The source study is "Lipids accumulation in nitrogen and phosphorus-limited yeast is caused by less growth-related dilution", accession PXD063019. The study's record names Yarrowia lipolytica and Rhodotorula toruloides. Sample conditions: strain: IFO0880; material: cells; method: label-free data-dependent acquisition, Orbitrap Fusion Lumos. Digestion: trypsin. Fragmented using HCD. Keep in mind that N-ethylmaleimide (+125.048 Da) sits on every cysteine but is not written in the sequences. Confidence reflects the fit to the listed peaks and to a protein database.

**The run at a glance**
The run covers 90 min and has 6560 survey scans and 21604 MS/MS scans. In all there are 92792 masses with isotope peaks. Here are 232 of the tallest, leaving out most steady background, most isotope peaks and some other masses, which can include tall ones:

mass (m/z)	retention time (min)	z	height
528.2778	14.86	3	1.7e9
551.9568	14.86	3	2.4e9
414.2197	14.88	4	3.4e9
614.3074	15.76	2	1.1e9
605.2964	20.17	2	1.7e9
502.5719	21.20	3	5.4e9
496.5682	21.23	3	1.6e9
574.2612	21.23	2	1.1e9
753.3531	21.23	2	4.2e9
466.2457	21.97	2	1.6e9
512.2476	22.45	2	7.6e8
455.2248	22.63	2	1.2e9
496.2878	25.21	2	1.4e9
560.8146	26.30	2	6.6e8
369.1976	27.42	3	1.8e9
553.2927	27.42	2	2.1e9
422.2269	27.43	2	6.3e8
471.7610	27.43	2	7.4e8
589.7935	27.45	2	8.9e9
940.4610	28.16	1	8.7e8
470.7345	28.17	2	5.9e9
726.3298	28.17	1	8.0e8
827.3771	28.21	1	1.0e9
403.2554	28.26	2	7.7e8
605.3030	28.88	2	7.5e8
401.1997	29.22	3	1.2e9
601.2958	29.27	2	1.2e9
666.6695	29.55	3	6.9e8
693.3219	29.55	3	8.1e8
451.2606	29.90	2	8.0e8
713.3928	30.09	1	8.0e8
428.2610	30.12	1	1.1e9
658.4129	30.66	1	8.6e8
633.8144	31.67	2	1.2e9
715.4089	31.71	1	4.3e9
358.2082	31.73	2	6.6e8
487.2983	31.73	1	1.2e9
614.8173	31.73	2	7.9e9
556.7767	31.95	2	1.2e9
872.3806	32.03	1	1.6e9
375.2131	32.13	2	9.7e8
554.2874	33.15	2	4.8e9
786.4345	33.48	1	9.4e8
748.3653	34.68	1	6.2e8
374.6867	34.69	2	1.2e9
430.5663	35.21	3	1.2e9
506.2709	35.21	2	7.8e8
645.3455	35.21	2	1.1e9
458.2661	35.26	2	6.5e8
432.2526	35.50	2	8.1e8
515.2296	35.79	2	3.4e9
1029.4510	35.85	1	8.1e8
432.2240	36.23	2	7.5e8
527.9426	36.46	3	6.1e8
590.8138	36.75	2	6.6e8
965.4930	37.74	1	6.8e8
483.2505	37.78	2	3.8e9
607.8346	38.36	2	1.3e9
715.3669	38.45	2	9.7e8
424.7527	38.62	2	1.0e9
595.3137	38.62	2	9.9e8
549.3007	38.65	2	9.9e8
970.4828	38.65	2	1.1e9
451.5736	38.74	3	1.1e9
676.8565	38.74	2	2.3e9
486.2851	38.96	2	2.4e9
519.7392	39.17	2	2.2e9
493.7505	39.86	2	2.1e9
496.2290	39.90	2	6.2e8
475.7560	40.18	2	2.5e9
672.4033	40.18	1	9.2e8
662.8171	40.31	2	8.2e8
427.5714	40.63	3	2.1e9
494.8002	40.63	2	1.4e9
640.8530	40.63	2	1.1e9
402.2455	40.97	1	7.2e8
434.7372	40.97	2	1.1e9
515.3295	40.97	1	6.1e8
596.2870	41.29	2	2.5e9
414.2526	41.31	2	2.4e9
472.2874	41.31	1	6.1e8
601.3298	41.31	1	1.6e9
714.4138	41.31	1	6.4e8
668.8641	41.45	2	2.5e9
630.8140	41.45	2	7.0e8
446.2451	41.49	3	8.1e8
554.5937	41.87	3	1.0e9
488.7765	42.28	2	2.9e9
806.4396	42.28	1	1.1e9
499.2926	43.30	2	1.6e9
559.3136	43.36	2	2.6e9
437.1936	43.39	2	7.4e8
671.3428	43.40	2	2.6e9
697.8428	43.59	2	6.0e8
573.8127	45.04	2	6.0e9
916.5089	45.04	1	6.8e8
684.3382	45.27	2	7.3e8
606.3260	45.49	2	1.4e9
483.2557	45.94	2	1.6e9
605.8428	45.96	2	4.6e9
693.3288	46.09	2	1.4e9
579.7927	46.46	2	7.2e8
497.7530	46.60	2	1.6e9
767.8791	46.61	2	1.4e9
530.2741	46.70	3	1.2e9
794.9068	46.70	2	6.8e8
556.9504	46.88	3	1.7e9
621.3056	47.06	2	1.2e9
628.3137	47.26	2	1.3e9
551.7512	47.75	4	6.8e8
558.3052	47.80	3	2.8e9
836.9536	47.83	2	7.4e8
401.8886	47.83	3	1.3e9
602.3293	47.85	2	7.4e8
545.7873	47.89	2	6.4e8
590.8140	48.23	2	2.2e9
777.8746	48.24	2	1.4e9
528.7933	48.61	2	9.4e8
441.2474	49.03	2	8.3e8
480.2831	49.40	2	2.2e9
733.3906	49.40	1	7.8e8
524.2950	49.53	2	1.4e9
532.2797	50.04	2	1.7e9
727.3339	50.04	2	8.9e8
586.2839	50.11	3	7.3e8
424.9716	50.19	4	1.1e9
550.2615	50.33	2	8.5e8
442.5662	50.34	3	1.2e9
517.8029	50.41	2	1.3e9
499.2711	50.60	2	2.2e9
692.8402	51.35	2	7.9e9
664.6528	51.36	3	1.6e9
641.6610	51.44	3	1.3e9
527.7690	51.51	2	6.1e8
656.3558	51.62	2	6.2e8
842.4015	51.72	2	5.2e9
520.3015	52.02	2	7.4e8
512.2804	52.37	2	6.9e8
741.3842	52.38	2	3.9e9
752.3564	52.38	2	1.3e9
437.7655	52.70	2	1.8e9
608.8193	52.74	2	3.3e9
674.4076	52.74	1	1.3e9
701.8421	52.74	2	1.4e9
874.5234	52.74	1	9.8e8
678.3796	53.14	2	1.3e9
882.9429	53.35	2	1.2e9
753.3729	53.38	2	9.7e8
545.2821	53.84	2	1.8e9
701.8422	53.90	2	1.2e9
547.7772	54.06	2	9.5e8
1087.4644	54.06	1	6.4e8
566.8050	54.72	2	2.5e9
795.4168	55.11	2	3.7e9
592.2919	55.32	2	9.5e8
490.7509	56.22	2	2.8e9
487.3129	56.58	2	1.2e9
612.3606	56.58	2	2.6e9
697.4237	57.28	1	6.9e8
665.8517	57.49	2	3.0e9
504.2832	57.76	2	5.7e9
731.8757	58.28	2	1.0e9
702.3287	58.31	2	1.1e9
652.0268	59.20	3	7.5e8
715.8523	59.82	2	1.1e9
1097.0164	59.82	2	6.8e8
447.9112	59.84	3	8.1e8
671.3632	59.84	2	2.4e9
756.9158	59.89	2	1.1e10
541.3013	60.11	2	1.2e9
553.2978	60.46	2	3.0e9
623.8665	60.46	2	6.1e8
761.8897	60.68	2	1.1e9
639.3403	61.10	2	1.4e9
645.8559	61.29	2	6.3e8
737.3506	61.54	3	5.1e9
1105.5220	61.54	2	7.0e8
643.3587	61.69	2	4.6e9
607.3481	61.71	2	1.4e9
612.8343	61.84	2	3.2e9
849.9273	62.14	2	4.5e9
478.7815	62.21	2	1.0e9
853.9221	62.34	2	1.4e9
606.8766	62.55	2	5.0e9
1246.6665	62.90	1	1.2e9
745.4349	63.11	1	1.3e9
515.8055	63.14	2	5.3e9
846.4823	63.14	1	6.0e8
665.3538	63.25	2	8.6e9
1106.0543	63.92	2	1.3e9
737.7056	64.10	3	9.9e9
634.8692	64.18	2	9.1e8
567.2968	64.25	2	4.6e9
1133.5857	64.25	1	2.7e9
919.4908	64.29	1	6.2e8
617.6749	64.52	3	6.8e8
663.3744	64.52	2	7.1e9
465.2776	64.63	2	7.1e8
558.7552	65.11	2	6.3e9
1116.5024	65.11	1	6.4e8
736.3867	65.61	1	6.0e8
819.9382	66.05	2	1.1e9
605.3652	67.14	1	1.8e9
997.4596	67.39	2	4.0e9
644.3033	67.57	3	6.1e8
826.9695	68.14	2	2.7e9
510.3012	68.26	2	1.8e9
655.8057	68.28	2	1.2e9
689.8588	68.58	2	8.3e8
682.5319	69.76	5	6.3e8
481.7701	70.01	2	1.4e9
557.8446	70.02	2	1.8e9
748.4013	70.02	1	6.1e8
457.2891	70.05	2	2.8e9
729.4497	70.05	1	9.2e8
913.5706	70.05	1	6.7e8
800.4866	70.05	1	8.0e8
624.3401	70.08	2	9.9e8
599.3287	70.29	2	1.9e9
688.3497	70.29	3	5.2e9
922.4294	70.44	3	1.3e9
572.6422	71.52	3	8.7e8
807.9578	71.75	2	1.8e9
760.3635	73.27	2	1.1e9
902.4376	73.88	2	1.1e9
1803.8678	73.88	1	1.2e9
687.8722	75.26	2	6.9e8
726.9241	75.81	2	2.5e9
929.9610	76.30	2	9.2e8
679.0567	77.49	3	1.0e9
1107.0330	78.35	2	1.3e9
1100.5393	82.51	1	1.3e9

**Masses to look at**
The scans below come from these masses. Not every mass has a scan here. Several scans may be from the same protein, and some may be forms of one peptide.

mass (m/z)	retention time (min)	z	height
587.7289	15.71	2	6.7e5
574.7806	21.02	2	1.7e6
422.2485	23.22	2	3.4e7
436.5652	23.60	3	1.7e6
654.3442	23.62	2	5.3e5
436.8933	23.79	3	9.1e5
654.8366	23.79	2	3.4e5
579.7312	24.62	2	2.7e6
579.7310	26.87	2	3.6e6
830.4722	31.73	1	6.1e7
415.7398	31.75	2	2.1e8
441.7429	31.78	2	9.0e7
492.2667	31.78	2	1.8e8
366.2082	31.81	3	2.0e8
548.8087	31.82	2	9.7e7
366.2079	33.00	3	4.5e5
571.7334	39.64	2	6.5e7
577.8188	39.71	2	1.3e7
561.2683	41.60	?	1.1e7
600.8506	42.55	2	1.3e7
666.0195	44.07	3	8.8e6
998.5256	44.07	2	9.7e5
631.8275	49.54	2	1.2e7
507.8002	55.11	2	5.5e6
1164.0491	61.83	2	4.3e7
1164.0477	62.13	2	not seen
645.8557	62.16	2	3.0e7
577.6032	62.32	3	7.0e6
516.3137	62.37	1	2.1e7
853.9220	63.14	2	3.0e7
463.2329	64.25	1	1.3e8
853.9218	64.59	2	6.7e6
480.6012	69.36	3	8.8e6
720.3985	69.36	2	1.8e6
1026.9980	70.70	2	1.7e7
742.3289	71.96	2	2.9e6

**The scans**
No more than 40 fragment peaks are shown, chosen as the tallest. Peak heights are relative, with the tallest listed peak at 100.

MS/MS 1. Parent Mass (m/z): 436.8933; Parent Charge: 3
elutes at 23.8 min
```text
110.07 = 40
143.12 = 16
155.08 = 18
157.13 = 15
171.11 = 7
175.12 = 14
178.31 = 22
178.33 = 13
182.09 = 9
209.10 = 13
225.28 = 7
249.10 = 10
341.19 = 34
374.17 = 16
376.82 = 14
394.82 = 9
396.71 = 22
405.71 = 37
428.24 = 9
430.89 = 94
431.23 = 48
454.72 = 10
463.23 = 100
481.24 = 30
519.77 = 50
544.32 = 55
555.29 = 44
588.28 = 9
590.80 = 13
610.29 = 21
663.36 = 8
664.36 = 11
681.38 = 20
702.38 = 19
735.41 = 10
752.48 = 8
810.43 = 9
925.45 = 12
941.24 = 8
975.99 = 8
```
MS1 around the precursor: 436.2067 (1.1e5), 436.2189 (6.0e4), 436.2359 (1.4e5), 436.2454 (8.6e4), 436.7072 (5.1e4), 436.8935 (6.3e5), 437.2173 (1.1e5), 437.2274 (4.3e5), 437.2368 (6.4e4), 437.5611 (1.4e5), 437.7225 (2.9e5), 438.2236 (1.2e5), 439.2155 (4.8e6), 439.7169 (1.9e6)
Sequences that fit:
* QAALDQ[+0.9840]HIQQR, 0.99
What each peak is:
175.12  y1+ +R
431.23  y3+ +QQ
544.32  y4+ +I
681.38  y5+ +H
341.19  y5++
810.43  y6+ +Q[+0.9840]
405.71  y6++
925.45  y7+ +D
463.23  y7++
519.77  y8++ +L
555.29  y9++ +A
590.80  y10++ +A
454.72  y7-NH3++
182.09  b2-H2O+
481.24  b5-H2O+
610.29  b6-H2O+
374.17  b7-H2O++
430.89  precursor-H2O+++
110.07  immonium H

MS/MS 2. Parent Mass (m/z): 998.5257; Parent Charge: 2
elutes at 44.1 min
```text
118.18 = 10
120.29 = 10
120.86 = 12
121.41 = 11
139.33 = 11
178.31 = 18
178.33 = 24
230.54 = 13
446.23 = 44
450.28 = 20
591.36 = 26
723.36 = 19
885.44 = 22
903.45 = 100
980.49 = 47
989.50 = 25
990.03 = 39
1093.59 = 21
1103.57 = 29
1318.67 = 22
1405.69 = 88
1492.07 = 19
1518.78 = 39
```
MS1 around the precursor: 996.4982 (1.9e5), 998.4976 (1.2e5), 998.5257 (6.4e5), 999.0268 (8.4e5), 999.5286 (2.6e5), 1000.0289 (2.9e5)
Sequences that fit:
* LINHLSSQSLPSSSVPSSR, 0.90
What each peak is:
446.23  y4+
903.45  y9+
1103.57  y11+ +SL
1318.67  y13+ +SQ
1405.69  y14+ +S
1518.78  y15+ +L
885.44  y17++ +NH
591.36  b5+

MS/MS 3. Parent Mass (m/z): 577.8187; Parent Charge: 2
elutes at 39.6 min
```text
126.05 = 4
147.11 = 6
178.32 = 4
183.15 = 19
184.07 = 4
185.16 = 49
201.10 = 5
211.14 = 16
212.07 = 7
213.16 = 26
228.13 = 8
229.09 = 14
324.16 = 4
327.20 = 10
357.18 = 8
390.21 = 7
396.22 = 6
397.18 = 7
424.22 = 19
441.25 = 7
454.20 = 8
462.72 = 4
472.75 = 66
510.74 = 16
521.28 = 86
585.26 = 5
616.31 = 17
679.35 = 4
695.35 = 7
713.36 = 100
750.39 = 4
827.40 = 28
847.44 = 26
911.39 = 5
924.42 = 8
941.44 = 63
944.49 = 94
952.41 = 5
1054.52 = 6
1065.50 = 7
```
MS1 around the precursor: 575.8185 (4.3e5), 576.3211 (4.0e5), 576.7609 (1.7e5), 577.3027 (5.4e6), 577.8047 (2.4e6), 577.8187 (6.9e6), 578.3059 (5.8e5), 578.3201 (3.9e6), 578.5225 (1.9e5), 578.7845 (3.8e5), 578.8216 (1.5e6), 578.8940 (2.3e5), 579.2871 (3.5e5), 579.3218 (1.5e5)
Sequences that fit:
* IPPPAAAQSFR, 0.99
What each peak is:
679.35  y6+
750.39  y7+ +A
847.44  y8+ +P
424.22  y8++
944.49  y9+ +P
472.75  y9++
521.28  y10++ +P
211.14  b2+ +IP
183.15  a2+

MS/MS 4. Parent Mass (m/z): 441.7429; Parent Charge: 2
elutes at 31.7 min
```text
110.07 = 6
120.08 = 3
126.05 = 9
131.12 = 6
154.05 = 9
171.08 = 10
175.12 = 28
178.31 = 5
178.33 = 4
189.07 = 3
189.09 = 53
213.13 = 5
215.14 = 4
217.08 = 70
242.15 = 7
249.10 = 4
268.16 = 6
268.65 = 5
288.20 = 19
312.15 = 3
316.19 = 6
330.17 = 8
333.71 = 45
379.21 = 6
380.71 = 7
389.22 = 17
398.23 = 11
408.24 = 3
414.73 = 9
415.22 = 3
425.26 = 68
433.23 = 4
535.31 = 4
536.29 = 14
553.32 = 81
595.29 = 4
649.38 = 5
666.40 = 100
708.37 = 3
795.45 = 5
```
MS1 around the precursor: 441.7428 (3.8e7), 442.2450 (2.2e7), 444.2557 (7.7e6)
Sequences that fit:
* SELQHLR, 0.99
What each peak is:
175.12  y1+ +R
288.20  y2+ +L
425.26  y3+ +H
553.32  y4+ +Q
666.40  y5+ +L
333.71  y5++
795.45  y6+ +E
398.23  y6++
217.08  b2+ +SE
330.17  b3+ +L
595.29  b5+ +QH
708.37  b6+ +L
408.24  y3-NH3+
535.31  y4-H2O+
536.29  y4-NH3+
268.65  y4-NH3++
649.38  y5-NH3+
389.22  y6-H2O++
312.15  b3-H2O+
189.09  a2+
433.23  precursor-NH3++
242.15  internal LQ
379.21  internal LQH
110.07  immonium H

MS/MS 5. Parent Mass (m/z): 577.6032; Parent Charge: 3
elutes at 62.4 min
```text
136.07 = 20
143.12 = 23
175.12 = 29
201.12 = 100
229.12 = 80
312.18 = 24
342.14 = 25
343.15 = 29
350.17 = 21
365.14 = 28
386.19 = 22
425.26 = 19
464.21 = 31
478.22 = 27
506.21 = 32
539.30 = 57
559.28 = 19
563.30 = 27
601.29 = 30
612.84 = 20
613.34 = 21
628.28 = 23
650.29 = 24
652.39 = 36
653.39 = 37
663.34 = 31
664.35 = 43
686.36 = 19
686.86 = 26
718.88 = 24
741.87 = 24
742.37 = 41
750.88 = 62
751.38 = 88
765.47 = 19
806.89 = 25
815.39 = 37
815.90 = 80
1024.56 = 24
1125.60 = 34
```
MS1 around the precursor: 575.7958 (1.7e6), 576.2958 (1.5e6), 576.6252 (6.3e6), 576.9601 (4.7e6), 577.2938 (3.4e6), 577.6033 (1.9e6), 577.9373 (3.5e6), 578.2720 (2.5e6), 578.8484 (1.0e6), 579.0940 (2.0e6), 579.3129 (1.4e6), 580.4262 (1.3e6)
Sequences that fit:
* VANFPYATIEPEEAR plus an aluminium ion in place of three protons (+23.958 Da), site not determined, 0.40
What each peak is:
175.12  y1+ +R
601.29  y5+
650.29  y11++
143.12  a2+
136.07  immonium Y

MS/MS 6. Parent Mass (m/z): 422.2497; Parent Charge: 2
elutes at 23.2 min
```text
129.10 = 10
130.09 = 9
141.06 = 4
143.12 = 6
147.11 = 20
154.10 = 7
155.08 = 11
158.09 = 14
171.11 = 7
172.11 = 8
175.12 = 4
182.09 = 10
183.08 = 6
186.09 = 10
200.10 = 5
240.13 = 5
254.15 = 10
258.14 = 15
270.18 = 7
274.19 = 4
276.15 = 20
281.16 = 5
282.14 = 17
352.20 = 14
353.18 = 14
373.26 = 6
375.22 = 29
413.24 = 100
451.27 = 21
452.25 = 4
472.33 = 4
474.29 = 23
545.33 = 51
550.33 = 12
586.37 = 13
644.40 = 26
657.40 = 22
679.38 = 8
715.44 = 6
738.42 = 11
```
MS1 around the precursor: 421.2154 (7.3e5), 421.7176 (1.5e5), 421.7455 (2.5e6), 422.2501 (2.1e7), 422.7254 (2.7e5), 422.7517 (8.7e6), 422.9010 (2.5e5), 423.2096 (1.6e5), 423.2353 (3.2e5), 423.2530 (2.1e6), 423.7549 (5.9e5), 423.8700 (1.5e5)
Sequences that fit:
* QAVAVVEK, 0.99
What each peak is:
147.11  y1+ +K
276.15  y2+ +E
375.22  y3+ +V
474.29  y4+ +V
545.33  y5+ +A
644.40  y6+ +V
715.44  y7+ +A
200.10  b2+ +QA
129.10  y1-H2O+
130.09  y1-NH3+
258.14  y2-H2O+
182.09  b2-H2O+
183.08  b2-NH3+
281.16  b3-H2O+
282.14  b3-NH3+
352.20  b4-H2O+
353.18  b4-NH3+
451.27  b5-H2O+
452.25  b5-NH3+
550.33  b6-H2O+
679.38  b7-H2O+
172.11  a2+
413.24  precursor-H2O++
143.12  internal AV-CO
171.11  internal AV
270.18  internal VAV
Further peaks fit a co-eluting peptide: NAANVVVR [z=2] - y1+ 175.12, b2+ 186.09, y2+ 274.19, y3+ 373.26, y4+ 472.33, y5+ 586.37, y6+ 657.40

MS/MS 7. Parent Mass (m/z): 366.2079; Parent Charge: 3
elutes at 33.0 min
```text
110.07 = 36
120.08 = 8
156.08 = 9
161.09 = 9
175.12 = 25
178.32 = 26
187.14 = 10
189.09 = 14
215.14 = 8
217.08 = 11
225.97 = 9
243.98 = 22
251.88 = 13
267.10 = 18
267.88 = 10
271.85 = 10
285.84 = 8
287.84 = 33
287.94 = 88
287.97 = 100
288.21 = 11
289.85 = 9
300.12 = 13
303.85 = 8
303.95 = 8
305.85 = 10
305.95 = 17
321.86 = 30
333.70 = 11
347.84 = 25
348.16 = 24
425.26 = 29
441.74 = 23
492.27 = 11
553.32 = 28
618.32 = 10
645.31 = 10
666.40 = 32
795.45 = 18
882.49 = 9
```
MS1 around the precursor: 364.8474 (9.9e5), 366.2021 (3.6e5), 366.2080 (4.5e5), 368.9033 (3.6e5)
Relative to scan 4, this peptide measures about 214.13 Da heavier. Recurring here: scan 4's y1+, y2+, y3+, y4+, y5+, y5++ and y6+.
Sequences that fit:
* ITSELQHLR, 0.99
What each peak is:
175.12  y1+ +R
288.21  y2+ +L
425.26  y3+ +H
553.32  y4+ +Q
666.40  y5+ +L
333.70  y5++
795.45  y6+ +E
882.49  y7+ +S
441.74  y7++
492.27  y8++ +T
215.14  b2+ +IT
187.14  a2+
110.07  immonium H

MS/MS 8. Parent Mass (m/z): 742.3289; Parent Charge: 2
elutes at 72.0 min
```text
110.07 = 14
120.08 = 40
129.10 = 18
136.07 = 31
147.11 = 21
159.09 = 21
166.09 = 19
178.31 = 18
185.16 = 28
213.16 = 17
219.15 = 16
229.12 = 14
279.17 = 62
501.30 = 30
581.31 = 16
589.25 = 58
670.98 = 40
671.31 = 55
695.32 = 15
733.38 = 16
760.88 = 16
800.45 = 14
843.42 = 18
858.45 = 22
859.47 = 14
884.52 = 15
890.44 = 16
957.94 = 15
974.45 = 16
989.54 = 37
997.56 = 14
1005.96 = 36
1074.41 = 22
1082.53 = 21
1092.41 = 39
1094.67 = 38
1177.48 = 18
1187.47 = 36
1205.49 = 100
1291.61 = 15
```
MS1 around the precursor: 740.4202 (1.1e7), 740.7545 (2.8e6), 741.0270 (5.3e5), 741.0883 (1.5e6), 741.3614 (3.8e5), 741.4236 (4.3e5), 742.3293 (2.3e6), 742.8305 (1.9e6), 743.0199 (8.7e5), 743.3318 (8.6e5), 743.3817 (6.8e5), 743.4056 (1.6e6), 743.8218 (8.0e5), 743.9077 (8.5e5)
Sequences that fit: unknown

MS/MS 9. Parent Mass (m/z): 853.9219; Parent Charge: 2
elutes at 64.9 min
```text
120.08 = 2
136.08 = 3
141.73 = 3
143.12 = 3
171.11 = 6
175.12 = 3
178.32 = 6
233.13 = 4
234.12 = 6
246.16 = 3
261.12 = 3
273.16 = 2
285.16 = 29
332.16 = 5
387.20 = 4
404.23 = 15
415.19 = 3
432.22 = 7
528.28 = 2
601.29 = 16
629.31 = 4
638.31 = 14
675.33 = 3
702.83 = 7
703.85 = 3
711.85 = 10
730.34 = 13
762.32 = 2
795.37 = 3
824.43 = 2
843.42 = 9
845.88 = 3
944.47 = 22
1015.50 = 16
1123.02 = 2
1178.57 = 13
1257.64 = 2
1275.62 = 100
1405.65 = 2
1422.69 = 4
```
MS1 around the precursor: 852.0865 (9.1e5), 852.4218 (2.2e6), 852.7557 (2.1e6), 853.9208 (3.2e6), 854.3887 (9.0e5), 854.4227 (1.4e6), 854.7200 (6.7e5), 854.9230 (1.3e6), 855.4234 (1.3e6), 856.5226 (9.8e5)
Sequences that fit:
* VANFPYATIEPEEAR, 0.99
What each peak is:
175.12  y1+ +R
246.16  y2+ +A
601.29  y5+ +PEE
730.34  y6+ +E
843.42  y7+ +I
944.47  y8+ +T
1015.50  y9+ +A
1178.57  y10+ +Y
1275.62  y11+ +P
638.31  y11++
1422.69  y12+ +F
711.85  y12++
171.11  b2+ +VA
285.16  b3+ +N
432.22  b4+ +F
629.31  y11-H2O++
1405.65  y12-NH3+
415.19  b4-NH3+
143.12  a2+
404.23  a4+
233.13  internal PY-CO
261.12  internal PY
332.16  internal PYA
675.33  internal PYATIE
120.08  immonium F
136.08  immonium Y

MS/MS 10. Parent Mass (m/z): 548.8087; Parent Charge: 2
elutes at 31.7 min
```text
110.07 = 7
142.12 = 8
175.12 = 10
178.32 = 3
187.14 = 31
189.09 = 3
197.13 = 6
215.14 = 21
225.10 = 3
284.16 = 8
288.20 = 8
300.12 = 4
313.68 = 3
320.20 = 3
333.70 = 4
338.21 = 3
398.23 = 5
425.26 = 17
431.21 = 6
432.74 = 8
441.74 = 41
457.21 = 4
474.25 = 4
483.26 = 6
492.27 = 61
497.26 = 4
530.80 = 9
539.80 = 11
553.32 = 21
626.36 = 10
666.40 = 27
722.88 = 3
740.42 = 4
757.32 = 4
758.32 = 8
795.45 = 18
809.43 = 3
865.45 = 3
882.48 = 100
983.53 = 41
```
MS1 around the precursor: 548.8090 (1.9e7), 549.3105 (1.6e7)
The same neutral mass as scan 7, in a different charge state. Recurring here: scan 7's y3+, y4+, y5+, y5++, y6+, y7+, y7++ and y8++.
Sequences that fit:
* ITSELQHLR, 0.99
What each peak is:
175.12  y1+ +R
288.20  y2+ +L
425.26  y3+ +H
553.32  y4+ +Q
666.40  y5+ +L
333.70  y5++
795.45  y6+ +E
398.23  y6++
882.48  y7+ +S
441.74  y7++
983.53  y8+ +T
492.27  y8++
215.14  b2+ +IT
431.21  b4+ +SE
865.45  y7-NH3+
432.74  y7-H2O++
483.26  y8-H2O++
197.13  b2-H2O+
284.16  b3-H2O+
187.14  a2+
539.80  precursor-H2O++
189.09  internal TS
110.07  immonium H

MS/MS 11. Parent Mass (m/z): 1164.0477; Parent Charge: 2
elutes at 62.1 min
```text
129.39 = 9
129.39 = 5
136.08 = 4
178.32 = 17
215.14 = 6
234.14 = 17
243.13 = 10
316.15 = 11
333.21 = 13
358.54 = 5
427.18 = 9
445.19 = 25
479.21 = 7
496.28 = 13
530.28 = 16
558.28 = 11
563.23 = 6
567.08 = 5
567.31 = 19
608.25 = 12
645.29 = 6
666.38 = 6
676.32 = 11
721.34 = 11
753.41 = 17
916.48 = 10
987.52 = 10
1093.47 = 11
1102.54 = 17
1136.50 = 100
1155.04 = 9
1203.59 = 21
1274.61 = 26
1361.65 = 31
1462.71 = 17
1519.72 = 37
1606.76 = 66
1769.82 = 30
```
Sequences that fit:
* LESDLYSGTSATDAYSVAYVSK, 0.99
What each peak is:
234.14  y2+ +SK
333.21  y3+ +V
496.28  y4+ +Y
567.31  y5+ +A
666.38  y6+ +V
753.41  y7+ +S
916.48  y8+ +Y
987.52  y9+ +A
1102.54  y10+ +D
1203.59  y11+ +T
1274.61  y12+ +A
1361.65  y13+ +S
1462.71  y14+ +T
1519.72  y15+ +G
1606.76  y16+ +S
1769.82  y17+ +Y
243.13  b2+ +LE
445.19  b4+ +SD
558.28  b5+ +L
721.34  b6+ +Y
427.18  b4-H2O+
215.14  a2+
530.28  a5+
1155.04  precursor-H2O++
316.15  internal SDL
479.21  internal SDLY
136.08  immonium Y

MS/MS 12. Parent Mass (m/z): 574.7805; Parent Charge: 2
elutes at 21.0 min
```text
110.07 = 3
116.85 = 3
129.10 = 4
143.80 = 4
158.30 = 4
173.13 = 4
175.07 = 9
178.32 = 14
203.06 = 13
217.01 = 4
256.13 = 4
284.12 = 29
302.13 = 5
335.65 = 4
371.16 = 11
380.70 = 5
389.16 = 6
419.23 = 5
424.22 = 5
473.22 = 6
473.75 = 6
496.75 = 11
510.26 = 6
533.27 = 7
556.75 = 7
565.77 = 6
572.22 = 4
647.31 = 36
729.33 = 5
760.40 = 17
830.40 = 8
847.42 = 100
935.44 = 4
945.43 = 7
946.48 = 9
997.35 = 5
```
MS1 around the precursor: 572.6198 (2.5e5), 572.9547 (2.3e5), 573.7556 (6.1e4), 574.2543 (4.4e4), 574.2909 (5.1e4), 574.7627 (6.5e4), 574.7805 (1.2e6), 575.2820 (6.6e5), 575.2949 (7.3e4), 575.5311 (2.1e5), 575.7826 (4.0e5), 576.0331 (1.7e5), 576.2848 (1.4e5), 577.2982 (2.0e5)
Sequences that fit:
* DSVSLNNNSAK, 0.99
What each peak is:
419.23  y4+
533.27  y5+ +N
647.31  y6+ +N
760.40  y7+ +L
380.70  y7++
847.42  y8+ +S
424.22  y8++
946.48  y9+ +V
473.75  y9++
203.06  b2+ +DS
302.13  b3+ +V
389.16  b4+ +S
129.10  y1-H2O+
830.40  y8-NH3+
284.12  b3-H2O+
371.16  b4-H2O+
175.07  a2+
565.77  precursor-H2O++

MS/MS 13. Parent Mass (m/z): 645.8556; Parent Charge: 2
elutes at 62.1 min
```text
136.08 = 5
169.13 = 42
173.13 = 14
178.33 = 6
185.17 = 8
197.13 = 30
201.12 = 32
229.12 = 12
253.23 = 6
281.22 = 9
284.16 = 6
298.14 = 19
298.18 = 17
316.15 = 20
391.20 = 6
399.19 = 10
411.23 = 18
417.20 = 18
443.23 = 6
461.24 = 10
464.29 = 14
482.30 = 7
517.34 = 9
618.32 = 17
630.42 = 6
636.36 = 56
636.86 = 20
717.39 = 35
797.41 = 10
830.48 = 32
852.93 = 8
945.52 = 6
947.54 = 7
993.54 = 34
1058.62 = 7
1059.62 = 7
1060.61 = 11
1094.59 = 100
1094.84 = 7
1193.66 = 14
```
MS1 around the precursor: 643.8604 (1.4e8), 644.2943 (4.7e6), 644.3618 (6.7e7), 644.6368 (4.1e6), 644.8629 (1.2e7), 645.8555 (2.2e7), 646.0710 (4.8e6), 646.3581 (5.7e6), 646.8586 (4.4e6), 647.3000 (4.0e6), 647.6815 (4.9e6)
Sequences that fit:
* PVTYLVNLSER, 0.99
What each peak is:
391.20  y3+ +SER
618.32  y5+ +NL
717.39  y6+ +V
830.48  y7+ +L
993.54  y8+ +Y
1094.59  y9+ +T
1193.66  y10+ +V
197.13  b2+ +PV
298.18  b3+ +T
461.24  b4+ +Y
443.23  b4-H2O+
169.13  a2+
636.86  precursor-H2O++
173.13  internal VT-CO
201.12  internal VT
136.08  immonium Y

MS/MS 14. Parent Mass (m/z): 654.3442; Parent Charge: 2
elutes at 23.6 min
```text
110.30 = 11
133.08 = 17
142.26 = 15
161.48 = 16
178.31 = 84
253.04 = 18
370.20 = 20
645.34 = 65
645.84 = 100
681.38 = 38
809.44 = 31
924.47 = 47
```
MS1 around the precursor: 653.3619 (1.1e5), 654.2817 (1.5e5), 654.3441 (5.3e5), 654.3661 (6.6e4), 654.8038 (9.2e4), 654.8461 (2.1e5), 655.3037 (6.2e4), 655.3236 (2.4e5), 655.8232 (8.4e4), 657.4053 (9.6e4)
Relative to scan 1, this peptide measures about 0.98 Da lighter. Recurring here: that scan's y5+. Shifted by that mass: scan 1's y6+ to 809.44, y7+ to 924.47.
Sequences that fit:
* QAALDQHIQQR, 0.90
What each peak is:
681.38  y5+
809.44  y6+ +Q
924.47  y7+ +D
645.34  precursor-H2O++
645.84  precursor-NH3++

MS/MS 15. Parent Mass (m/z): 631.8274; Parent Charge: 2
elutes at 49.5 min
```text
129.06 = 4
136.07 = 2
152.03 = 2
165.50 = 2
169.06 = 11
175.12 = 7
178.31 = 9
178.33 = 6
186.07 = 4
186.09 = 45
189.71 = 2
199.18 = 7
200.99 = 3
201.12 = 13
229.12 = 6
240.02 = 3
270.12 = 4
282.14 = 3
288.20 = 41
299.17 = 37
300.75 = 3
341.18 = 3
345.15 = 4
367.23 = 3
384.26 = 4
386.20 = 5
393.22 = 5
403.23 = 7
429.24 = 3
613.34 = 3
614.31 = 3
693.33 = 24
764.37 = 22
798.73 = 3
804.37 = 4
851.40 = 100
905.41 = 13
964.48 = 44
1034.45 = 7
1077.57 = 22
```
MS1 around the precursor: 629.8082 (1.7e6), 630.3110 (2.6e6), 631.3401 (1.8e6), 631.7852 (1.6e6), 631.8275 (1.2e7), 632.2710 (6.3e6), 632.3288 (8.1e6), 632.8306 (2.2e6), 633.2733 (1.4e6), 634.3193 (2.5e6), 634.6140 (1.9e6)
Sequences that fit:
* GQLISAGQDAFR, 0.99
What each peak is:
175.12  y1+ +R
393.22  y3+ +AF
693.33  y6+ +GQD
764.37  y7+ +A
851.40  y8+ +S
964.48  y9+ +I
1077.57  y10+ +L
186.09  b2+ +GQ
299.17  b3+ +L
169.06  b2-NH3+
282.14  b3-NH3+
129.06  internal AG
201.12  internal IS

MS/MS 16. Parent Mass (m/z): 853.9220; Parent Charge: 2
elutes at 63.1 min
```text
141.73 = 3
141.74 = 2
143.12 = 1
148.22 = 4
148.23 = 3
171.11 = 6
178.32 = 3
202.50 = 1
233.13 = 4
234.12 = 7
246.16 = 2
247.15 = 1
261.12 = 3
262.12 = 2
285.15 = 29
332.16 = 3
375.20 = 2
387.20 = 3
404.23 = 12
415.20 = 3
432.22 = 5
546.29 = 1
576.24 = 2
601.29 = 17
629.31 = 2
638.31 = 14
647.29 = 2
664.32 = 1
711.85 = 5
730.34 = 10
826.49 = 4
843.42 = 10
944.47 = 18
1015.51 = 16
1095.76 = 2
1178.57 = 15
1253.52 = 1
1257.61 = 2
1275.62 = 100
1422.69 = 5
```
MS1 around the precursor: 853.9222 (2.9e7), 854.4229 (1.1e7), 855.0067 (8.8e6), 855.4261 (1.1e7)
The same precursor as scan 9, but 2 min earlier. The peaks in common include that scan's y7+, y8+, y9+, y10+, y11+, y11++, y12+ and y12++.
Sequences that fit:
* VANFPYATIEPEEAR, 0.99
What each peak is:
246.16  y2+ +AR
375.20  y3+ +E
601.29  y5+ +PE
730.34  y6+ +E
843.42  y7+ +I
944.47  y8+ +T
1015.51  y9+ +A
1178.57  y10+ +Y
1275.62  y11+ +P
638.31  y11++
1422.69  y12+ +F
711.85  y12++
171.11  b2+ +VA
285.15  b3+ +N
432.22  b4+ +F
1257.61  y11-H2O+
629.31  y11-H2O++
415.20  b4-NH3+
143.12  a2+
404.23  a4+
233.13  internal PY-CO
234.12  internal NF-CO
261.12  internal PY
262.12  internal NF
332.16  internal PYA
546.29  internal PYATI

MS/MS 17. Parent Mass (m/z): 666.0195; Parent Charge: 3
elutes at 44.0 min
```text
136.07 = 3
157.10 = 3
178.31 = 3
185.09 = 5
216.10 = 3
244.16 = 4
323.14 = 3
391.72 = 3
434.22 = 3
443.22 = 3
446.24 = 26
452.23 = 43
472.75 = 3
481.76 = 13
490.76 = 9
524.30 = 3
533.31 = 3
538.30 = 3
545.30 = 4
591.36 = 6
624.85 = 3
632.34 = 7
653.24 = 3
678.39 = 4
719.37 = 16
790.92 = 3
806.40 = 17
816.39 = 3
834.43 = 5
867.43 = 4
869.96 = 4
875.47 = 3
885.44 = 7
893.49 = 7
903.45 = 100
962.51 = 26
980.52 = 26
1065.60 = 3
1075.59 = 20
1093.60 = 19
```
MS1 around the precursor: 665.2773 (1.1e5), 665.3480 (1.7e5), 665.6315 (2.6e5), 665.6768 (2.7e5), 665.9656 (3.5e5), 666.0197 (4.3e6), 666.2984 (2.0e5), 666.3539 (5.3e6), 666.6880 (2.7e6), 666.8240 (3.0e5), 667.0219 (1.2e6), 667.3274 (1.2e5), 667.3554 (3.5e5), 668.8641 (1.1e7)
The same neutral mass as scan 2, at another charge and at about the same time. Shared peaks include scan 2's b5+, y4+, y9+ and y17++.
Sequences that fit:
* LINHLSSQSLPSSSVPSSR, 0.99
What each peak is:
446.24  y4+
545.30  y5+ +V
632.34  y6+ +S
719.37  y7+ +S
806.40  y8+ +S
903.45  y9+ +P
452.23  y9++
885.44  y17++
591.36  b5+
678.39  b6+ +S
893.49  b8+ +SQ
980.52  b9+ +S
490.76  b9++
1093.60  b10+ +L
443.22  y9-H2O++
875.47  b8-H2O+
962.51  b9-H2O+
481.76  b9-H2O++
1075.59  b10-H2O+
538.30  b10-H2O++
1065.60  a10+
157.10  internal PS-CO
185.09  internal PS
216.10  internal SQ

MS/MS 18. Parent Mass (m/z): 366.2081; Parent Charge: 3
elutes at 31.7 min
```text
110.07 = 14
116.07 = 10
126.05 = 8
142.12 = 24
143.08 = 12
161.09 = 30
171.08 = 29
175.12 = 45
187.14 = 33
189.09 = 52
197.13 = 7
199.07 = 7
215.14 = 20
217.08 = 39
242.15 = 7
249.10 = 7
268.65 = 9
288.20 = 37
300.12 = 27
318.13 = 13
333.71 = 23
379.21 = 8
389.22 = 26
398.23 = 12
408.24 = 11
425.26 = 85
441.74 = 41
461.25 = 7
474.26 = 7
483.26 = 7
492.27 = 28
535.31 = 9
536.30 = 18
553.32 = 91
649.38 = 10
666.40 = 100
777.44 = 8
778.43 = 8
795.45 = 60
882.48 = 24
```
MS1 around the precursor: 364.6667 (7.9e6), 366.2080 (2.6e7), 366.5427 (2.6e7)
Same neutral mass as scan 10, at another charge and at about the same time. Recurring here: that scan's y4+, y5+, y5++, y6+, y6++, y7+, y7++ and y8++.
Sequences that fit:
* ITSELQHLR, 0.99
What each peak is:
175.12  y1+ +R
288.20  y2+ +L
425.26  y3+ +H
553.32  y4+ +Q
666.40  y5+ +L
333.71  y5++
795.45  y6+ +E
398.23  y6++
882.48  y7+ +S
441.74  y7++
492.27  y8++ +T
215.14  b2+ +IT
408.24  y3-NH3+
535.31  y4-H2O+
536.30  y4-NH3+
268.65  y4-NH3++
649.38  y5-NH3+
777.44  y6-H2O+
778.43  y6-NH3+
389.22  y6-H2O++
483.26  y8-H2O++
197.13  b2-H2O+
187.14  a2+
161.09  internal TS-CO
171.08  internal TS-H2O
189.09  internal TS
199.07  internal SE-H2O
217.08  internal SE
242.15  internal LQ
300.12  internal TSE-H2O
318.13  internal TSE
379.21  internal LQH
110.07  immonium H

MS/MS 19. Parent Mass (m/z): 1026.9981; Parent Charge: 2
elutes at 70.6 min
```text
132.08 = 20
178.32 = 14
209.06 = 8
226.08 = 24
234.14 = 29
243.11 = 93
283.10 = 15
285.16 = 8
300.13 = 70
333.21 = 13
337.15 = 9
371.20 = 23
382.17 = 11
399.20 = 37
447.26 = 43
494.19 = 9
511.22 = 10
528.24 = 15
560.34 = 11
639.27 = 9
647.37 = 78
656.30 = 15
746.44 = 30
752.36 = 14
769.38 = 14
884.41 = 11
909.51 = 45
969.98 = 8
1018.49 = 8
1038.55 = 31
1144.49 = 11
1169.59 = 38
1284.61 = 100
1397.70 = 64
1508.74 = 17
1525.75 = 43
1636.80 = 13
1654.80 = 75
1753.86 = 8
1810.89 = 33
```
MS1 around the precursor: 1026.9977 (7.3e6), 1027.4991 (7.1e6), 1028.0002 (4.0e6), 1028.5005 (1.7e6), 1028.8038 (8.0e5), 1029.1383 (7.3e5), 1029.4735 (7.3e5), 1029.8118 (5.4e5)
Sequences that fit:
* NQGVEQLDMEYVSLNVSK, 0.99
What each peak is:
234.14  y2+ +SK
333.21  y3+ +V
447.26  y4+ +N
560.34  y5+ +L
647.37  y6+ +S
746.44  y7+ +V
909.51  y8+ +Y
1038.55  y9+ +E
1169.59  y10+ +M
1284.61  y11+ +D
1397.70  y12+ +L
1525.75  y13+ +Q
1654.80  y14+ +E
1753.86  y15+ +V
1810.89  y16+ +G
969.98  y17++ +Q
243.11  b2+ +NQ
300.13  b3+ +G
399.20  b4+ +V
528.24  b5+ +E
656.30  b6+ +Q
769.38  b7+ +L
884.41  b8+ +D
1144.49  b10+ +ME
1508.74  y13-NH3+
1636.80  y14-H2O+
226.08  b2-NH3+
283.10  b3-NH3+
382.17  b4-NH3+
511.22  b5-NH3+
639.27  b6-NH3+
752.36  b7-NH3+
371.20  a4+
1018.49  precursor-NH3++
285.16  internal QGV

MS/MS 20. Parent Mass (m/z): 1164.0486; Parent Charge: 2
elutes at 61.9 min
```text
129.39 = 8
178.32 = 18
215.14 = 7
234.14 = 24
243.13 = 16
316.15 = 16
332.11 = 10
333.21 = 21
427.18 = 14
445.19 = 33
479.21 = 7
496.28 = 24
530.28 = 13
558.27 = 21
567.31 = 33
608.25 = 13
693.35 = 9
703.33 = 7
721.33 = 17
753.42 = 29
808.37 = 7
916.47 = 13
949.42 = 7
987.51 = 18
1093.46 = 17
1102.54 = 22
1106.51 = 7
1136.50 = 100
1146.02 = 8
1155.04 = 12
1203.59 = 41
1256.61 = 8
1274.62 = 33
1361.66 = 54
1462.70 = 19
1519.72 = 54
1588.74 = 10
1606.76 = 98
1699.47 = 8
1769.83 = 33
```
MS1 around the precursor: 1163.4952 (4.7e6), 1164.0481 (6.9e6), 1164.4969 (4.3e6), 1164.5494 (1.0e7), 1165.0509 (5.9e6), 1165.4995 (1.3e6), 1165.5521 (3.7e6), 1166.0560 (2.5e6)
The same precursor as scan 11 and at about the same time. The peaks in common include scan 11's y10+, y11+, y12+, y13+, y14+, y15+, y16+ and y17+.
Sequences that fit:
* LESDLYSGTSATDAYSVAYVSK, 0.99
What each peak is:
234.14  y2+ +SK
333.21  y3+ +V
496.28  y4+ +Y
567.31  y5+ +A
753.42  y7+ +SV
916.47  y8+ +Y
987.51  y9+ +A
1102.54  y10+ +D
1203.59  y11+ +T
1274.62  y12+ +A
1361.66  y13+ +S
1462.70  y14+ +T
1519.72  y15+ +G
1606.76  y16+ +S
1769.83  y17+ +Y
243.13  b2+ +LE
445.19  b4+ +SD
558.27  b5+ +L
721.33  b6+ +Y
808.37  b7+ +S
1256.61  y12-H2O+
1588.74  y16-H2O+
427.18  b4-H2O+
703.33  b6-H2O+
1106.51  b11-H2O+
215.14  a2+
530.28  a5+
1155.04  precursor-H2O++
316.15  internal SDL
332.11  internal ESD
479.21  internal SDLY

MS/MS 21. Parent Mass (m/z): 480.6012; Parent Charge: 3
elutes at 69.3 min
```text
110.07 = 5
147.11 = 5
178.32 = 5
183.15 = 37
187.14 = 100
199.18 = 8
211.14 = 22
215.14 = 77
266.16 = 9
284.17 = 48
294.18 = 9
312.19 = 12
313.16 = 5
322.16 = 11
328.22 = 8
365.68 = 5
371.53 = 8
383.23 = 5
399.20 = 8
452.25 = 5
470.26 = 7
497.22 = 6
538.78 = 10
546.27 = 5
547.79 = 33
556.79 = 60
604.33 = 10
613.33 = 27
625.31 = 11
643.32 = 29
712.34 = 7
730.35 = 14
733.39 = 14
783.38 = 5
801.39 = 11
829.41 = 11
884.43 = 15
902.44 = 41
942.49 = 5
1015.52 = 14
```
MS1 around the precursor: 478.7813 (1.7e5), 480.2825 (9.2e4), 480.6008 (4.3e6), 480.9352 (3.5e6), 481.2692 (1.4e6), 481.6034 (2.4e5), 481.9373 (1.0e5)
Sequences that fit:
* TLIPLTASPFN[+0.9840]HK, 0.99
What each peak is:
147.11  y1+ +K
284.17  y2+ +H
399.20  y3+ +N[+0.9840]
546.27  y4+ +F
643.32  y5+ +P
322.16  y5++
730.35  y6+ +S
365.68  y6++
801.39  y7+ +A
902.44  y8+ +T
1015.52  y9+ +L
556.79  y10++ +P
371.53  y10+++
613.33  y11++ +I
215.14  b2+ +TL
328.22  b3+ +I
266.16  y2-H2O+
712.34  y6-H2O+
783.38  y7-H2O+
884.43  y8-H2O+
547.79  y10-H2O++
604.33  y11-H2O++
187.14  a2+
183.15  internal IP-CO
211.14  internal IP
294.18  internal PLT-H2O
312.19  internal PLT
383.23  internal PLTA
470.26  internal PLTAS
497.22  internal PFN[+0.9840]H
110.07  immonium H

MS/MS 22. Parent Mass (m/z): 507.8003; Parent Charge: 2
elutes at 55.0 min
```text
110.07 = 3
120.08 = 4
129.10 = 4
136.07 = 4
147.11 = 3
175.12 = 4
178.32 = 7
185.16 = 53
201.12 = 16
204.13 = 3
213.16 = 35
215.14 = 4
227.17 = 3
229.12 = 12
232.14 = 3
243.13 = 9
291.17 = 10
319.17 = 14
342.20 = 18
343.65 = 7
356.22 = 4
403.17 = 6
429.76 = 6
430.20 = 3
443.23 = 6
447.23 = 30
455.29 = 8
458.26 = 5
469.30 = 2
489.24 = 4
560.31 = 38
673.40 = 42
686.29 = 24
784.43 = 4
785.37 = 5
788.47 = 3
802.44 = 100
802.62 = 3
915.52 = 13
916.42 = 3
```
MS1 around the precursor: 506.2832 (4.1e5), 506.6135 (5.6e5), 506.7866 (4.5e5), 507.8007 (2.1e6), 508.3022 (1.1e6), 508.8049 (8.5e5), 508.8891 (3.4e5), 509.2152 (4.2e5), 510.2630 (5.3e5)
Sequences that fit:
* VLELLQSGR, 0.99
What each peak is:
175.12  y1+ +R
232.14  y2+ +G
319.17  y3+ +S
447.23  y4+ +Q
560.31  y5+ +L
673.40  y6+ +L
802.44  y7+ +E
915.52  y8+ +L
458.26  y8++
213.16  b2+ +VL
342.20  b3+ +E
455.29  b4+ +L
430.20  y4-NH3+
784.43  y7-H2O+
185.16  a2+
215.14  internal LE-CO
227.17  internal LL
243.13  internal LE
356.22  internal LEL
469.30  internal LELL

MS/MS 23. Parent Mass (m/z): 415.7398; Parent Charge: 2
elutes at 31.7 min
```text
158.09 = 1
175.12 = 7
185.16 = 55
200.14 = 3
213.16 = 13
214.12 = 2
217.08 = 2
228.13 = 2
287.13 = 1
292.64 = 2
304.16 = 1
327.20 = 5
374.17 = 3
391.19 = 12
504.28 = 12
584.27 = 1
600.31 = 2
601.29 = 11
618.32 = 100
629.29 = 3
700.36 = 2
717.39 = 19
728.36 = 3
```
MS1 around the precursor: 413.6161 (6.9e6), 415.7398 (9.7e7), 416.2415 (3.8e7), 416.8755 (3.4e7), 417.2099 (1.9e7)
Compared with scan 13, the neutral mass is about 460.23 Da lighter. Shared peaks include scan 13's y3+, y5+ and y6+.
Sequences that fit:
* LVNLSER, 0.99
What each peak is:
175.12  y1+ +R
304.16  y2+ +E
391.19  y3+ +S
504.28  y4+ +L
618.32  y5+ +N
717.39  y6+ +V
213.16  b2+ +LV
327.20  b3+ +N
158.09  y1-NH3+
287.13  y2-NH3+
374.17  y3-NH3+
600.31  y5-H2O+
601.29  y5-NH3+
700.36  y6-NH3+
185.16  a2+
200.14  internal NL-CO
214.12  internal VN
217.08  internal SE
228.13  internal NL

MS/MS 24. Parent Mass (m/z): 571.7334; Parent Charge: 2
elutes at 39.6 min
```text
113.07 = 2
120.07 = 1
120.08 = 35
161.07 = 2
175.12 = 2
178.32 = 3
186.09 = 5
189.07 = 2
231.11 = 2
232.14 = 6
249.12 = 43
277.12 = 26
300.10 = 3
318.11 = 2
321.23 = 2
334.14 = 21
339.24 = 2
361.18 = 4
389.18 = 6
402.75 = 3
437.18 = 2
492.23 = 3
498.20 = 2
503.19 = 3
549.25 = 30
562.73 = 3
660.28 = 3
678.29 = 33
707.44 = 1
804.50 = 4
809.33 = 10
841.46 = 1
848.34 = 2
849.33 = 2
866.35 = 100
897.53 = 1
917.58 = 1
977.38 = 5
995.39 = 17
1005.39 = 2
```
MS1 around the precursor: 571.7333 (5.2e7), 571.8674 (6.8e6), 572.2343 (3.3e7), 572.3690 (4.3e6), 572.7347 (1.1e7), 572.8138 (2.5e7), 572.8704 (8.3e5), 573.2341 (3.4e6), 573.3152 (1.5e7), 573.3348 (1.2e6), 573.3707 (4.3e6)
Sequences that fit:
* FEGMEGMEGR, 0.99
What each peak is:
175.12  y1+ +R
232.14  y2+ +G
361.18  y3+ +E
492.23  y4+ +M
549.25  y5+ +G
678.29  y6+ +E
809.33  y7+ +M
866.35  y8+ +G
995.39  y9+ +E
498.20  y9++
277.12  b2+ +FE
334.14  b3+ +G
660.28  y6-H2O+
848.34  y8-H2O+
849.33  y8-NH3+
977.38  y9-H2O+
249.12  a2+
562.73  precursor-H2O++
161.07  internal GM-CO
189.07  internal GM
300.10  internal EGM-H2O
318.11  internal EGM
120.08  immonium F

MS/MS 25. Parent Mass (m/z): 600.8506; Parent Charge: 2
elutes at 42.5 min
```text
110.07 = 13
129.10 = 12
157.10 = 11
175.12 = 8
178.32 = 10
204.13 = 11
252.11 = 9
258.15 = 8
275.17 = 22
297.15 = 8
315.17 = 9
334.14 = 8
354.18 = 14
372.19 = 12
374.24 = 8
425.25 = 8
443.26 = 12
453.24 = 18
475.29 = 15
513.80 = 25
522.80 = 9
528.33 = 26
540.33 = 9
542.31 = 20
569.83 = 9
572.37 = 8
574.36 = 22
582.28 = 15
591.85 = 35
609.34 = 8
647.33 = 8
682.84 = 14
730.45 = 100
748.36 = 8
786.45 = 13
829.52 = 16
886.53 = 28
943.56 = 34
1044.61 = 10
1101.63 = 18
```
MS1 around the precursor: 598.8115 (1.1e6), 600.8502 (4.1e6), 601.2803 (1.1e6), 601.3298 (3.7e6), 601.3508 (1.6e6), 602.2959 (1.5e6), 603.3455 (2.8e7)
Sequences that fit:
* VGTGGVGVVTVAGK, 0.99
What each peak is:
204.13  y2+ +GK
275.17  y3+ +A
374.24  y4+ +V
475.29  y5+ +T
574.36  y6+ +V
730.45  y8+ +GV
829.52  y9+ +V
886.53  y10+ +G
943.56  y11+ +G
1044.61  y12+ +T
522.80  y12++
1101.63  y13+ +G
157.10  b2+ +VG
258.15  b3+ +T
315.17  b4+ +G
372.19  b5+ +G
513.80  y12-H2O++
542.31  y13-H2O++
297.15  b4-H2O+
354.18  b5-H2O+
453.24  b6-H2O+
609.34  b8-H2O+
129.10  a2+
591.85  precursor-H2O++

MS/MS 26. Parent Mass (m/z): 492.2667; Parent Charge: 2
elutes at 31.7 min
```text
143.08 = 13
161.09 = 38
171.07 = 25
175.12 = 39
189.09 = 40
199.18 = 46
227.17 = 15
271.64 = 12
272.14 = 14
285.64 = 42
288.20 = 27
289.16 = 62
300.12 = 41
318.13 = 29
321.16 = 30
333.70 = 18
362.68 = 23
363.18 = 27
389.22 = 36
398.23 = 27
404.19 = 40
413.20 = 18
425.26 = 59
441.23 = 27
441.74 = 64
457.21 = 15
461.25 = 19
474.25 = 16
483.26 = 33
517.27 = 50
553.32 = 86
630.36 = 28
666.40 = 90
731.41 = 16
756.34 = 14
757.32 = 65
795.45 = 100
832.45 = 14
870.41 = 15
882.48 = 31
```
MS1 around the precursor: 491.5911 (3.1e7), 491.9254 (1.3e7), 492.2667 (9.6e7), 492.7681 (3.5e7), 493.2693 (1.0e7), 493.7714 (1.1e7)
Against scan 4, this peptide measures about 101.05 Da heavier. The two peak together, so the shorter may have broken off the longer in the ion source. Recurring here: that scan's y1+, y2+, y3+, y4+, y5+, y5++, y6+ and y6++. Shifted by that mass: that scan's b2+ to 318.13 (b3+ here).
Sequences that fit:
* TSELQHLR, 0.99
What each peak is:
175.12  y1+ +R
288.20  y2+ +L
425.26  y3+ +H
553.32  y4+ +Q
666.40  y5+ +L
333.70  y5++
795.45  y6+ +E
398.23  y6++
882.48  y7+ +S
441.74  y7++
189.09  b2+ +TS
318.13  b3+ +E
389.22  y6-H2O++
171.07  b2-H2O+
300.12  b3-H2O+
413.20  b4-H2O+
161.09  a2+
483.26  precursor-H2O++

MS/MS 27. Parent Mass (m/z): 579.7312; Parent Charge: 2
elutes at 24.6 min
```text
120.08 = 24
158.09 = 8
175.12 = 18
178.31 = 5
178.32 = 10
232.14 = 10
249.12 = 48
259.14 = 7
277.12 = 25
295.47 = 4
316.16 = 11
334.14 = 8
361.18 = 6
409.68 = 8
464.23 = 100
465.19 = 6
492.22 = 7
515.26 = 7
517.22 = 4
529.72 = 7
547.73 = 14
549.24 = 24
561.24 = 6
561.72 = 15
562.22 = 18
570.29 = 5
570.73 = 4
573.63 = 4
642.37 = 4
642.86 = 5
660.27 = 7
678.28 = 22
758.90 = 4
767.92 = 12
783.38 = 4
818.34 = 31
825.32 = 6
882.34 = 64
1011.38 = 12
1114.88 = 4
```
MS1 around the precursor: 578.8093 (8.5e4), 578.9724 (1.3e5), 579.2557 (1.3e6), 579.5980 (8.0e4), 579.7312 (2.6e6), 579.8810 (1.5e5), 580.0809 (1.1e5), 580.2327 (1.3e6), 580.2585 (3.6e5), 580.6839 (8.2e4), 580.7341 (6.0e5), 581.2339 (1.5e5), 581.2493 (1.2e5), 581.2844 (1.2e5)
Relative to scan 24, this peptide measures about 16.00 Da heavier. Recurring here: that scan's b2+, b3+, y1+, y2+, y3+, y4+, y5+ and y6+. Shifted by that mass: scan 24's y7+ to 825.32, y8+ to 882.34, y9+ to 1011.38.
Sequences that fit:
* FEGM[+15.9949]EGMEGR, 0.99
What each peak is:
175.12  y1+ +R
232.14  y2+ +G
361.18  y3+ +E
492.22  y4+ +M
549.24  y5+ +G
678.28  y6+ +E
825.32  y7+ +M[+15.9949]
882.34  y8+ +G
1011.38  y9+ +E
277.12  b2+ +FE
334.14  b3+ +G
158.09  y1-NH3+
660.27  y6-H2O+
818.34  y8-CH4SO+
249.12  a2+
547.73  precursor-CH4SO++
570.73  precursor-H2O++
120.08  immonium F

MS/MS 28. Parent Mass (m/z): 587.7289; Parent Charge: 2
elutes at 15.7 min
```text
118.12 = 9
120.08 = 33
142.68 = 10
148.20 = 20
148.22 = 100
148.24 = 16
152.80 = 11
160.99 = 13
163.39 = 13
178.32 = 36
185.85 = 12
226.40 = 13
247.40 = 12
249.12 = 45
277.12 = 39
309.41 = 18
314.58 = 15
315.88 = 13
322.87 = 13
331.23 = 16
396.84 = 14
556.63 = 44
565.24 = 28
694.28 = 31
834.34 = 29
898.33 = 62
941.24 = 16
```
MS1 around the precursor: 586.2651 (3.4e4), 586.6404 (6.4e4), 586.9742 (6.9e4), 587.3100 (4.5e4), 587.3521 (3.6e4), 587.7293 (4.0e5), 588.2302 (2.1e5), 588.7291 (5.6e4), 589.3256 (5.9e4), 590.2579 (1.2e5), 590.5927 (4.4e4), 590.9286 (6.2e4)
Compared with scan 27, the neutral mass is about 16.00 Da heavier. The peaks in common include scan 27's b2+. Shifted by that mass: scan 27's y5+ to 565.24, y6+ to 694.28, y8+ to 898.33.
Sequences that fit:
* FEGM[+15.9949]EGM[+15.9949]EGR, 0.90
What each peak is:
565.24  y5+
694.28  y6+ +E
898.33  y8+ +GM[+15.9949]
277.12  b2+ +FE
834.34  y8-CH4SO+
249.12  a2+
120.08  immonium F

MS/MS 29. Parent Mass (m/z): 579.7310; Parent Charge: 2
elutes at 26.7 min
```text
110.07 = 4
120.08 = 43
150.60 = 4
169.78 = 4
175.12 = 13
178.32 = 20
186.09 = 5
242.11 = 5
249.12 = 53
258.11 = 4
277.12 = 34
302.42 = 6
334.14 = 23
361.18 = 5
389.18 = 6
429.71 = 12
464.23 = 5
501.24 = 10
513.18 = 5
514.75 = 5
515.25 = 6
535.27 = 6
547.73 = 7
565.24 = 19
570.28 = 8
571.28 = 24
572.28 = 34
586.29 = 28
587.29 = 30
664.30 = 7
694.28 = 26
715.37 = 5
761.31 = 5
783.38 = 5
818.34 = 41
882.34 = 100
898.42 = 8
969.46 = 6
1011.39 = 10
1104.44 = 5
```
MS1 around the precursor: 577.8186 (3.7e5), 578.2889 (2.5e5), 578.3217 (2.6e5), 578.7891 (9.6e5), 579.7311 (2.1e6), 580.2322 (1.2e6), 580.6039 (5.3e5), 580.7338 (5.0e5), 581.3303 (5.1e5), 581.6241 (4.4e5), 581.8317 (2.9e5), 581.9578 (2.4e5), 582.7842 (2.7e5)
The same precursor as scan 27, but 2 min later. A modification may sit on another residue here, which would move the fragments between the two sites. Shared peaks include that scan's b2+, b3+, y1+, y3+, y8+ and y9+.
Sequences that fit:
* FEGMEGM[+15.9949]EGR, 0.99
What each peak is:
175.12  y1+ +R
361.18  y3+ +EG
565.24  y5+ +GM[+15.9949]
694.28  y6+ +E
882.34  y8+ +GM
1011.39  y9+ +E
277.12  b2+ +FE
334.14  b3+ +G
501.24  y5-CH4SO+
818.34  y8-CH4SO+
249.12  a2+
547.73  precursor-CH4SO++
120.08  immonium F

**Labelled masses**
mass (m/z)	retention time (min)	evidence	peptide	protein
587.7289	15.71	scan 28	FEGM[+15.9949]EGM[+15.9949]EGR	Uncharacterized protein (A0A0K3CJP3)
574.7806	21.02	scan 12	DSVSLNNNSAK	Ribosome assembly protein 1 (A0A2T0AHK1)
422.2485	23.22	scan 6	QAVAVVEK	BY PROTMAP: gi|472588509|gb|EMS25981.1| DUF1690 domain protein [Rhodosporidium toruloides NP11] gi|647396301|emb|CDR38346.1| RHTO0S03e08504g1_1 [Rhodosporidium toruloides] (A0A0K3CBY5)
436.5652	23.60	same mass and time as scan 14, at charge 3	QAALDQHIQQR	BY PROTMAP: gi|472588509|gb|EMS25981.1| DUF1690 domain protein [Rhodosporidium toruloides NP11] gi|647396301|emb|CDR38346.1| RHTO0S03e08504g1_1 [Rhodosporidium toruloides] (A0A0K3CBY5)
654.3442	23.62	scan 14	QAALDQHIQQR	BY PROTMAP: gi|472588509|gb|EMS25981.1| DUF1690 domain protein [Rhodosporidium toruloides NP11] gi|647396301|emb|CDR38346.1| RHTO0S03e08504g1_1 [Rhodosporidium toruloides] (A0A0K3CBY5)
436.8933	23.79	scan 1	QAALDQ[+0.9840]HIQQR	BY PROTMAP: gi|472588509|gb|EMS25981.1| DUF1690 domain protein [Rhodosporidium toruloides NP11] gi|647396301|emb|CDR38346.1| RHTO0S03e08504g1_1 [Rhodosporidium toruloides] (A0A0K3CBY5)
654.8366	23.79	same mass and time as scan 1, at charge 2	QAALDQ[+0.9840]HIQQR	BY PROTMAP: gi|472588509|gb|EMS25981.1| DUF1690 domain protein [Rhodosporidium toruloides NP11] gi|647396301|emb|CDR38346.1| RHTO0S03e08504g1_1 [Rhodosporidium toruloides] (A0A0K3CBY5)
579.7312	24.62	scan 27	FEGM[+15.9949]EGMEGR	Uncharacterized protein (A0A0K3CJP3)
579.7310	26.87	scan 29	FEGMEGM[+15.9949]EGR	Uncharacterized protein (A0A0K3CJP3)
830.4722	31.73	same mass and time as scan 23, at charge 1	LVNLSER	Obg-like ATPase homolog (A0A0K3CMQ5)
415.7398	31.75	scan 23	LVNLSER	Obg-like ATPase homolog (A0A0K3CMQ5)
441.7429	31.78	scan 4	SELQHLR	BY PROTMAP: gi|472588509|gb|EMS25981.1| DUF1690 domain protein [Rhodosporidium toruloides NP11] gi|647396301|emb|CDR38346.1| RHTO0S03e08504g1_1 [Rhodosporidium toruloides] (A0A0K3CBY5)
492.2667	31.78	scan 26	TSELQHLR	BY PROTMAP: gi|472588509|gb|EMS25981.1| DUF1690 domain protein [Rhodosporidium toruloides NP11] gi|647396301|emb|CDR38346.1| RHTO0S03e08504g1_1 [Rhodosporidium toruloides] (A0A0K3CBY5)
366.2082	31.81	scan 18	ITSELQHLR	BY PROTMAP: gi|472588509|gb|EMS25981.1| DUF1690 domain protein [Rhodosporidium toruloides NP11] gi|647396301|emb|CDR38346.1| RHTO0S03e08504g1_1 [Rhodosporidium toruloides] (A0A0K3CBY5)
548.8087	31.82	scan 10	ITSELQHLR	BY PROTMAP: gi|472588509|gb|EMS25981.1| DUF1690 domain protein [Rhodosporidium toruloides NP11] gi|647396301|emb|CDR38346.1| RHTO0S03e08504g1_1 [Rhodosporidium toruloides] (A0A0K3CBY5)
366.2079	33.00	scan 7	ITSELQHLR	BY PROTMAP: gi|472588509|gb|EMS25981.1| DUF1690 domain protein [Rhodosporidium toruloides NP11] gi|647396301|emb|CDR38346.1| RHTO0S03e08504g1_1 [Rhodosporidium toruloides] (A0A0K3CBY5)
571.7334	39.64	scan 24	FEGMEGMEGR	Uncharacterized protein (A0A0K3CJP3)
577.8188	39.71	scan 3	IPPPAAAQSFR	Ribosome assembly protein 1 (A0A2T0AHK1)
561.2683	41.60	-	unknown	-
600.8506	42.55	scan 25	VGTGGVGVVTVAGK	BY PROTMAP: gi|472583864|gb|EMS21480.1| Ras GTPase-activating protein [Rhodosporidium toruloides NP11] gi|647403649|emb|CDR49740.1| RHTO0S31e00562g1_1 [Rhodosporidium toruloides] (A0A0K3CRN1)
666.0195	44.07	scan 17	LINHLSSQSLPSSSVPSSR	BY PROTMAP: gi|472588509|gb|EMS25981.1| DUF1690 domain protein [Rhodosporidium toruloides NP11] gi|647396301|emb|CDR38346.1| RHTO0S03e08504g1_1 [Rhodosporidium toruloides] (A0A0K3CBY5)
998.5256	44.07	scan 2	LINHLSSQSLPSSSVPSSR	BY PROTMAP: gi|472588509|gb|EMS25981.1| DUF1690 domain protein [Rhodosporidium toruloides NP11] gi|647396301|emb|CDR38346.1| RHTO0S03e08504g1_1 [Rhodosporidium toruloides] (A0A0K3CBY5)
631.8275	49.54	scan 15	GQLISAGQDAFR	Ribosome assembly protein 1 (A0A2T0AHK1)
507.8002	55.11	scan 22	VLELLQSGR	Obg-like ATPase homolog (A0A0K3CMQ5)
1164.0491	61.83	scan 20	LESDLYSGTSATDAYSVAYVSK	Ribosome assembly protein 1 (A0A2T0AHK1)
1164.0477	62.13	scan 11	LESDLYSGTSATDAYSVAYVSK	Ribosome assembly protein 1 (A0A2T0AHK1)
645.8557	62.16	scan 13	PVTYLVNLSER	Obg-like ATPase homolog (A0A0K3CMQ5)
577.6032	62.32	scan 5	VANFPYATIEPEEAR with an aluminium ion in place of three protons (+23.958 Da); the site is not settled (only a guess)	Obg-like ATPase homolog (A0A0K3CMQ5), if the peptide is right
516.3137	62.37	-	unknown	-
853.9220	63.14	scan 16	VANFPYATIEPEEAR	Obg-like ATPase homolog (A0A0K3CMQ5)
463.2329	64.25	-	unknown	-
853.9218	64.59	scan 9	VANFPYATIEPEEAR	Obg-like ATPase homolog (A0A0K3CMQ5)
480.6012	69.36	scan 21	TLIPLTASPFN[+0.9840]HK	Uncharacterized protein (A0A0K3CJP3)
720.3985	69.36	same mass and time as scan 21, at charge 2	TLIPLTASPFN[+0.9840]HK	Uncharacterized protein (A0A0K3CJP3)
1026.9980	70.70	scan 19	NQGVEQLDMEYVSLNVSK	BY PROTMAP: gi|472583864|gb|EMS21480.1| Ras GTPase-activating protein [Rhodosporidium toruloides NP11] gi|647403649|emb|CDR49740.1| RHTO0S31e00562g1_1 [Rhodosporidium toruloides] (A0A0K3CRN1)
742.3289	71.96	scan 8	unknown	-

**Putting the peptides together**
- Scans 1, 2, 4, 6, 7, 10, 14, 17, 18 and 26: 6 peptides of BY PROTMAP: gi|472588509|gb|EMS25981.1| DUF1690 domain protein [Rhodosporidium toruloides NP11] gi|647396301|emb|CDR38346.1| RHTO0S03e08504g1_1 [Rhodosporidium toruloides] (FGENESH: predicted gene_1.517, A0A0K3CBY5). These scans cover residues 34-72 and 169-176 of its 185 residues.
- Scans 3, 11, 12, 15 and 20: 4 peptides of Ribosome assembly protein 1 (AAT19DRAFT_8556, A0A2T0AHK1). These scans cover residues 323-333, 381-391, 413-434 and 974-985 of its 1134 residues.
- Scans 9, 13, 16, 22 and 23: 4 peptides of Obg-like ATPase homolog (FGENESH: predicted gene_8.157, A0A0K3CMQ5). These scans cover residues 48-62, 194-202 and 227-237 of its 395 residues. Scan 5 may belong here too.
- Scans 19 and 25: 2 peptides of BY PROTMAP: gi|472583864|gb|EMS21480.1| Ras GTPase-activating protein [Rhodosporidium toruloides NP11] gi|647403649|emb|CDR49740.1| RHTO0S31e00562g1_1 [Rhodosporidium toruloides] (FGENESH: predicted gene_16.47, A0A0K3CRN1). These scans cover residues 649-662 and 741-758 of its 771 residues.
- Scans 21, 24, 27, 28 and 29: 2 peptides of Uncharacterized protein (FGENESH: predicted gene_8.456, A0A0K3CJP3). These scans cover residues 76-88 and 118-127 of its 172 residues.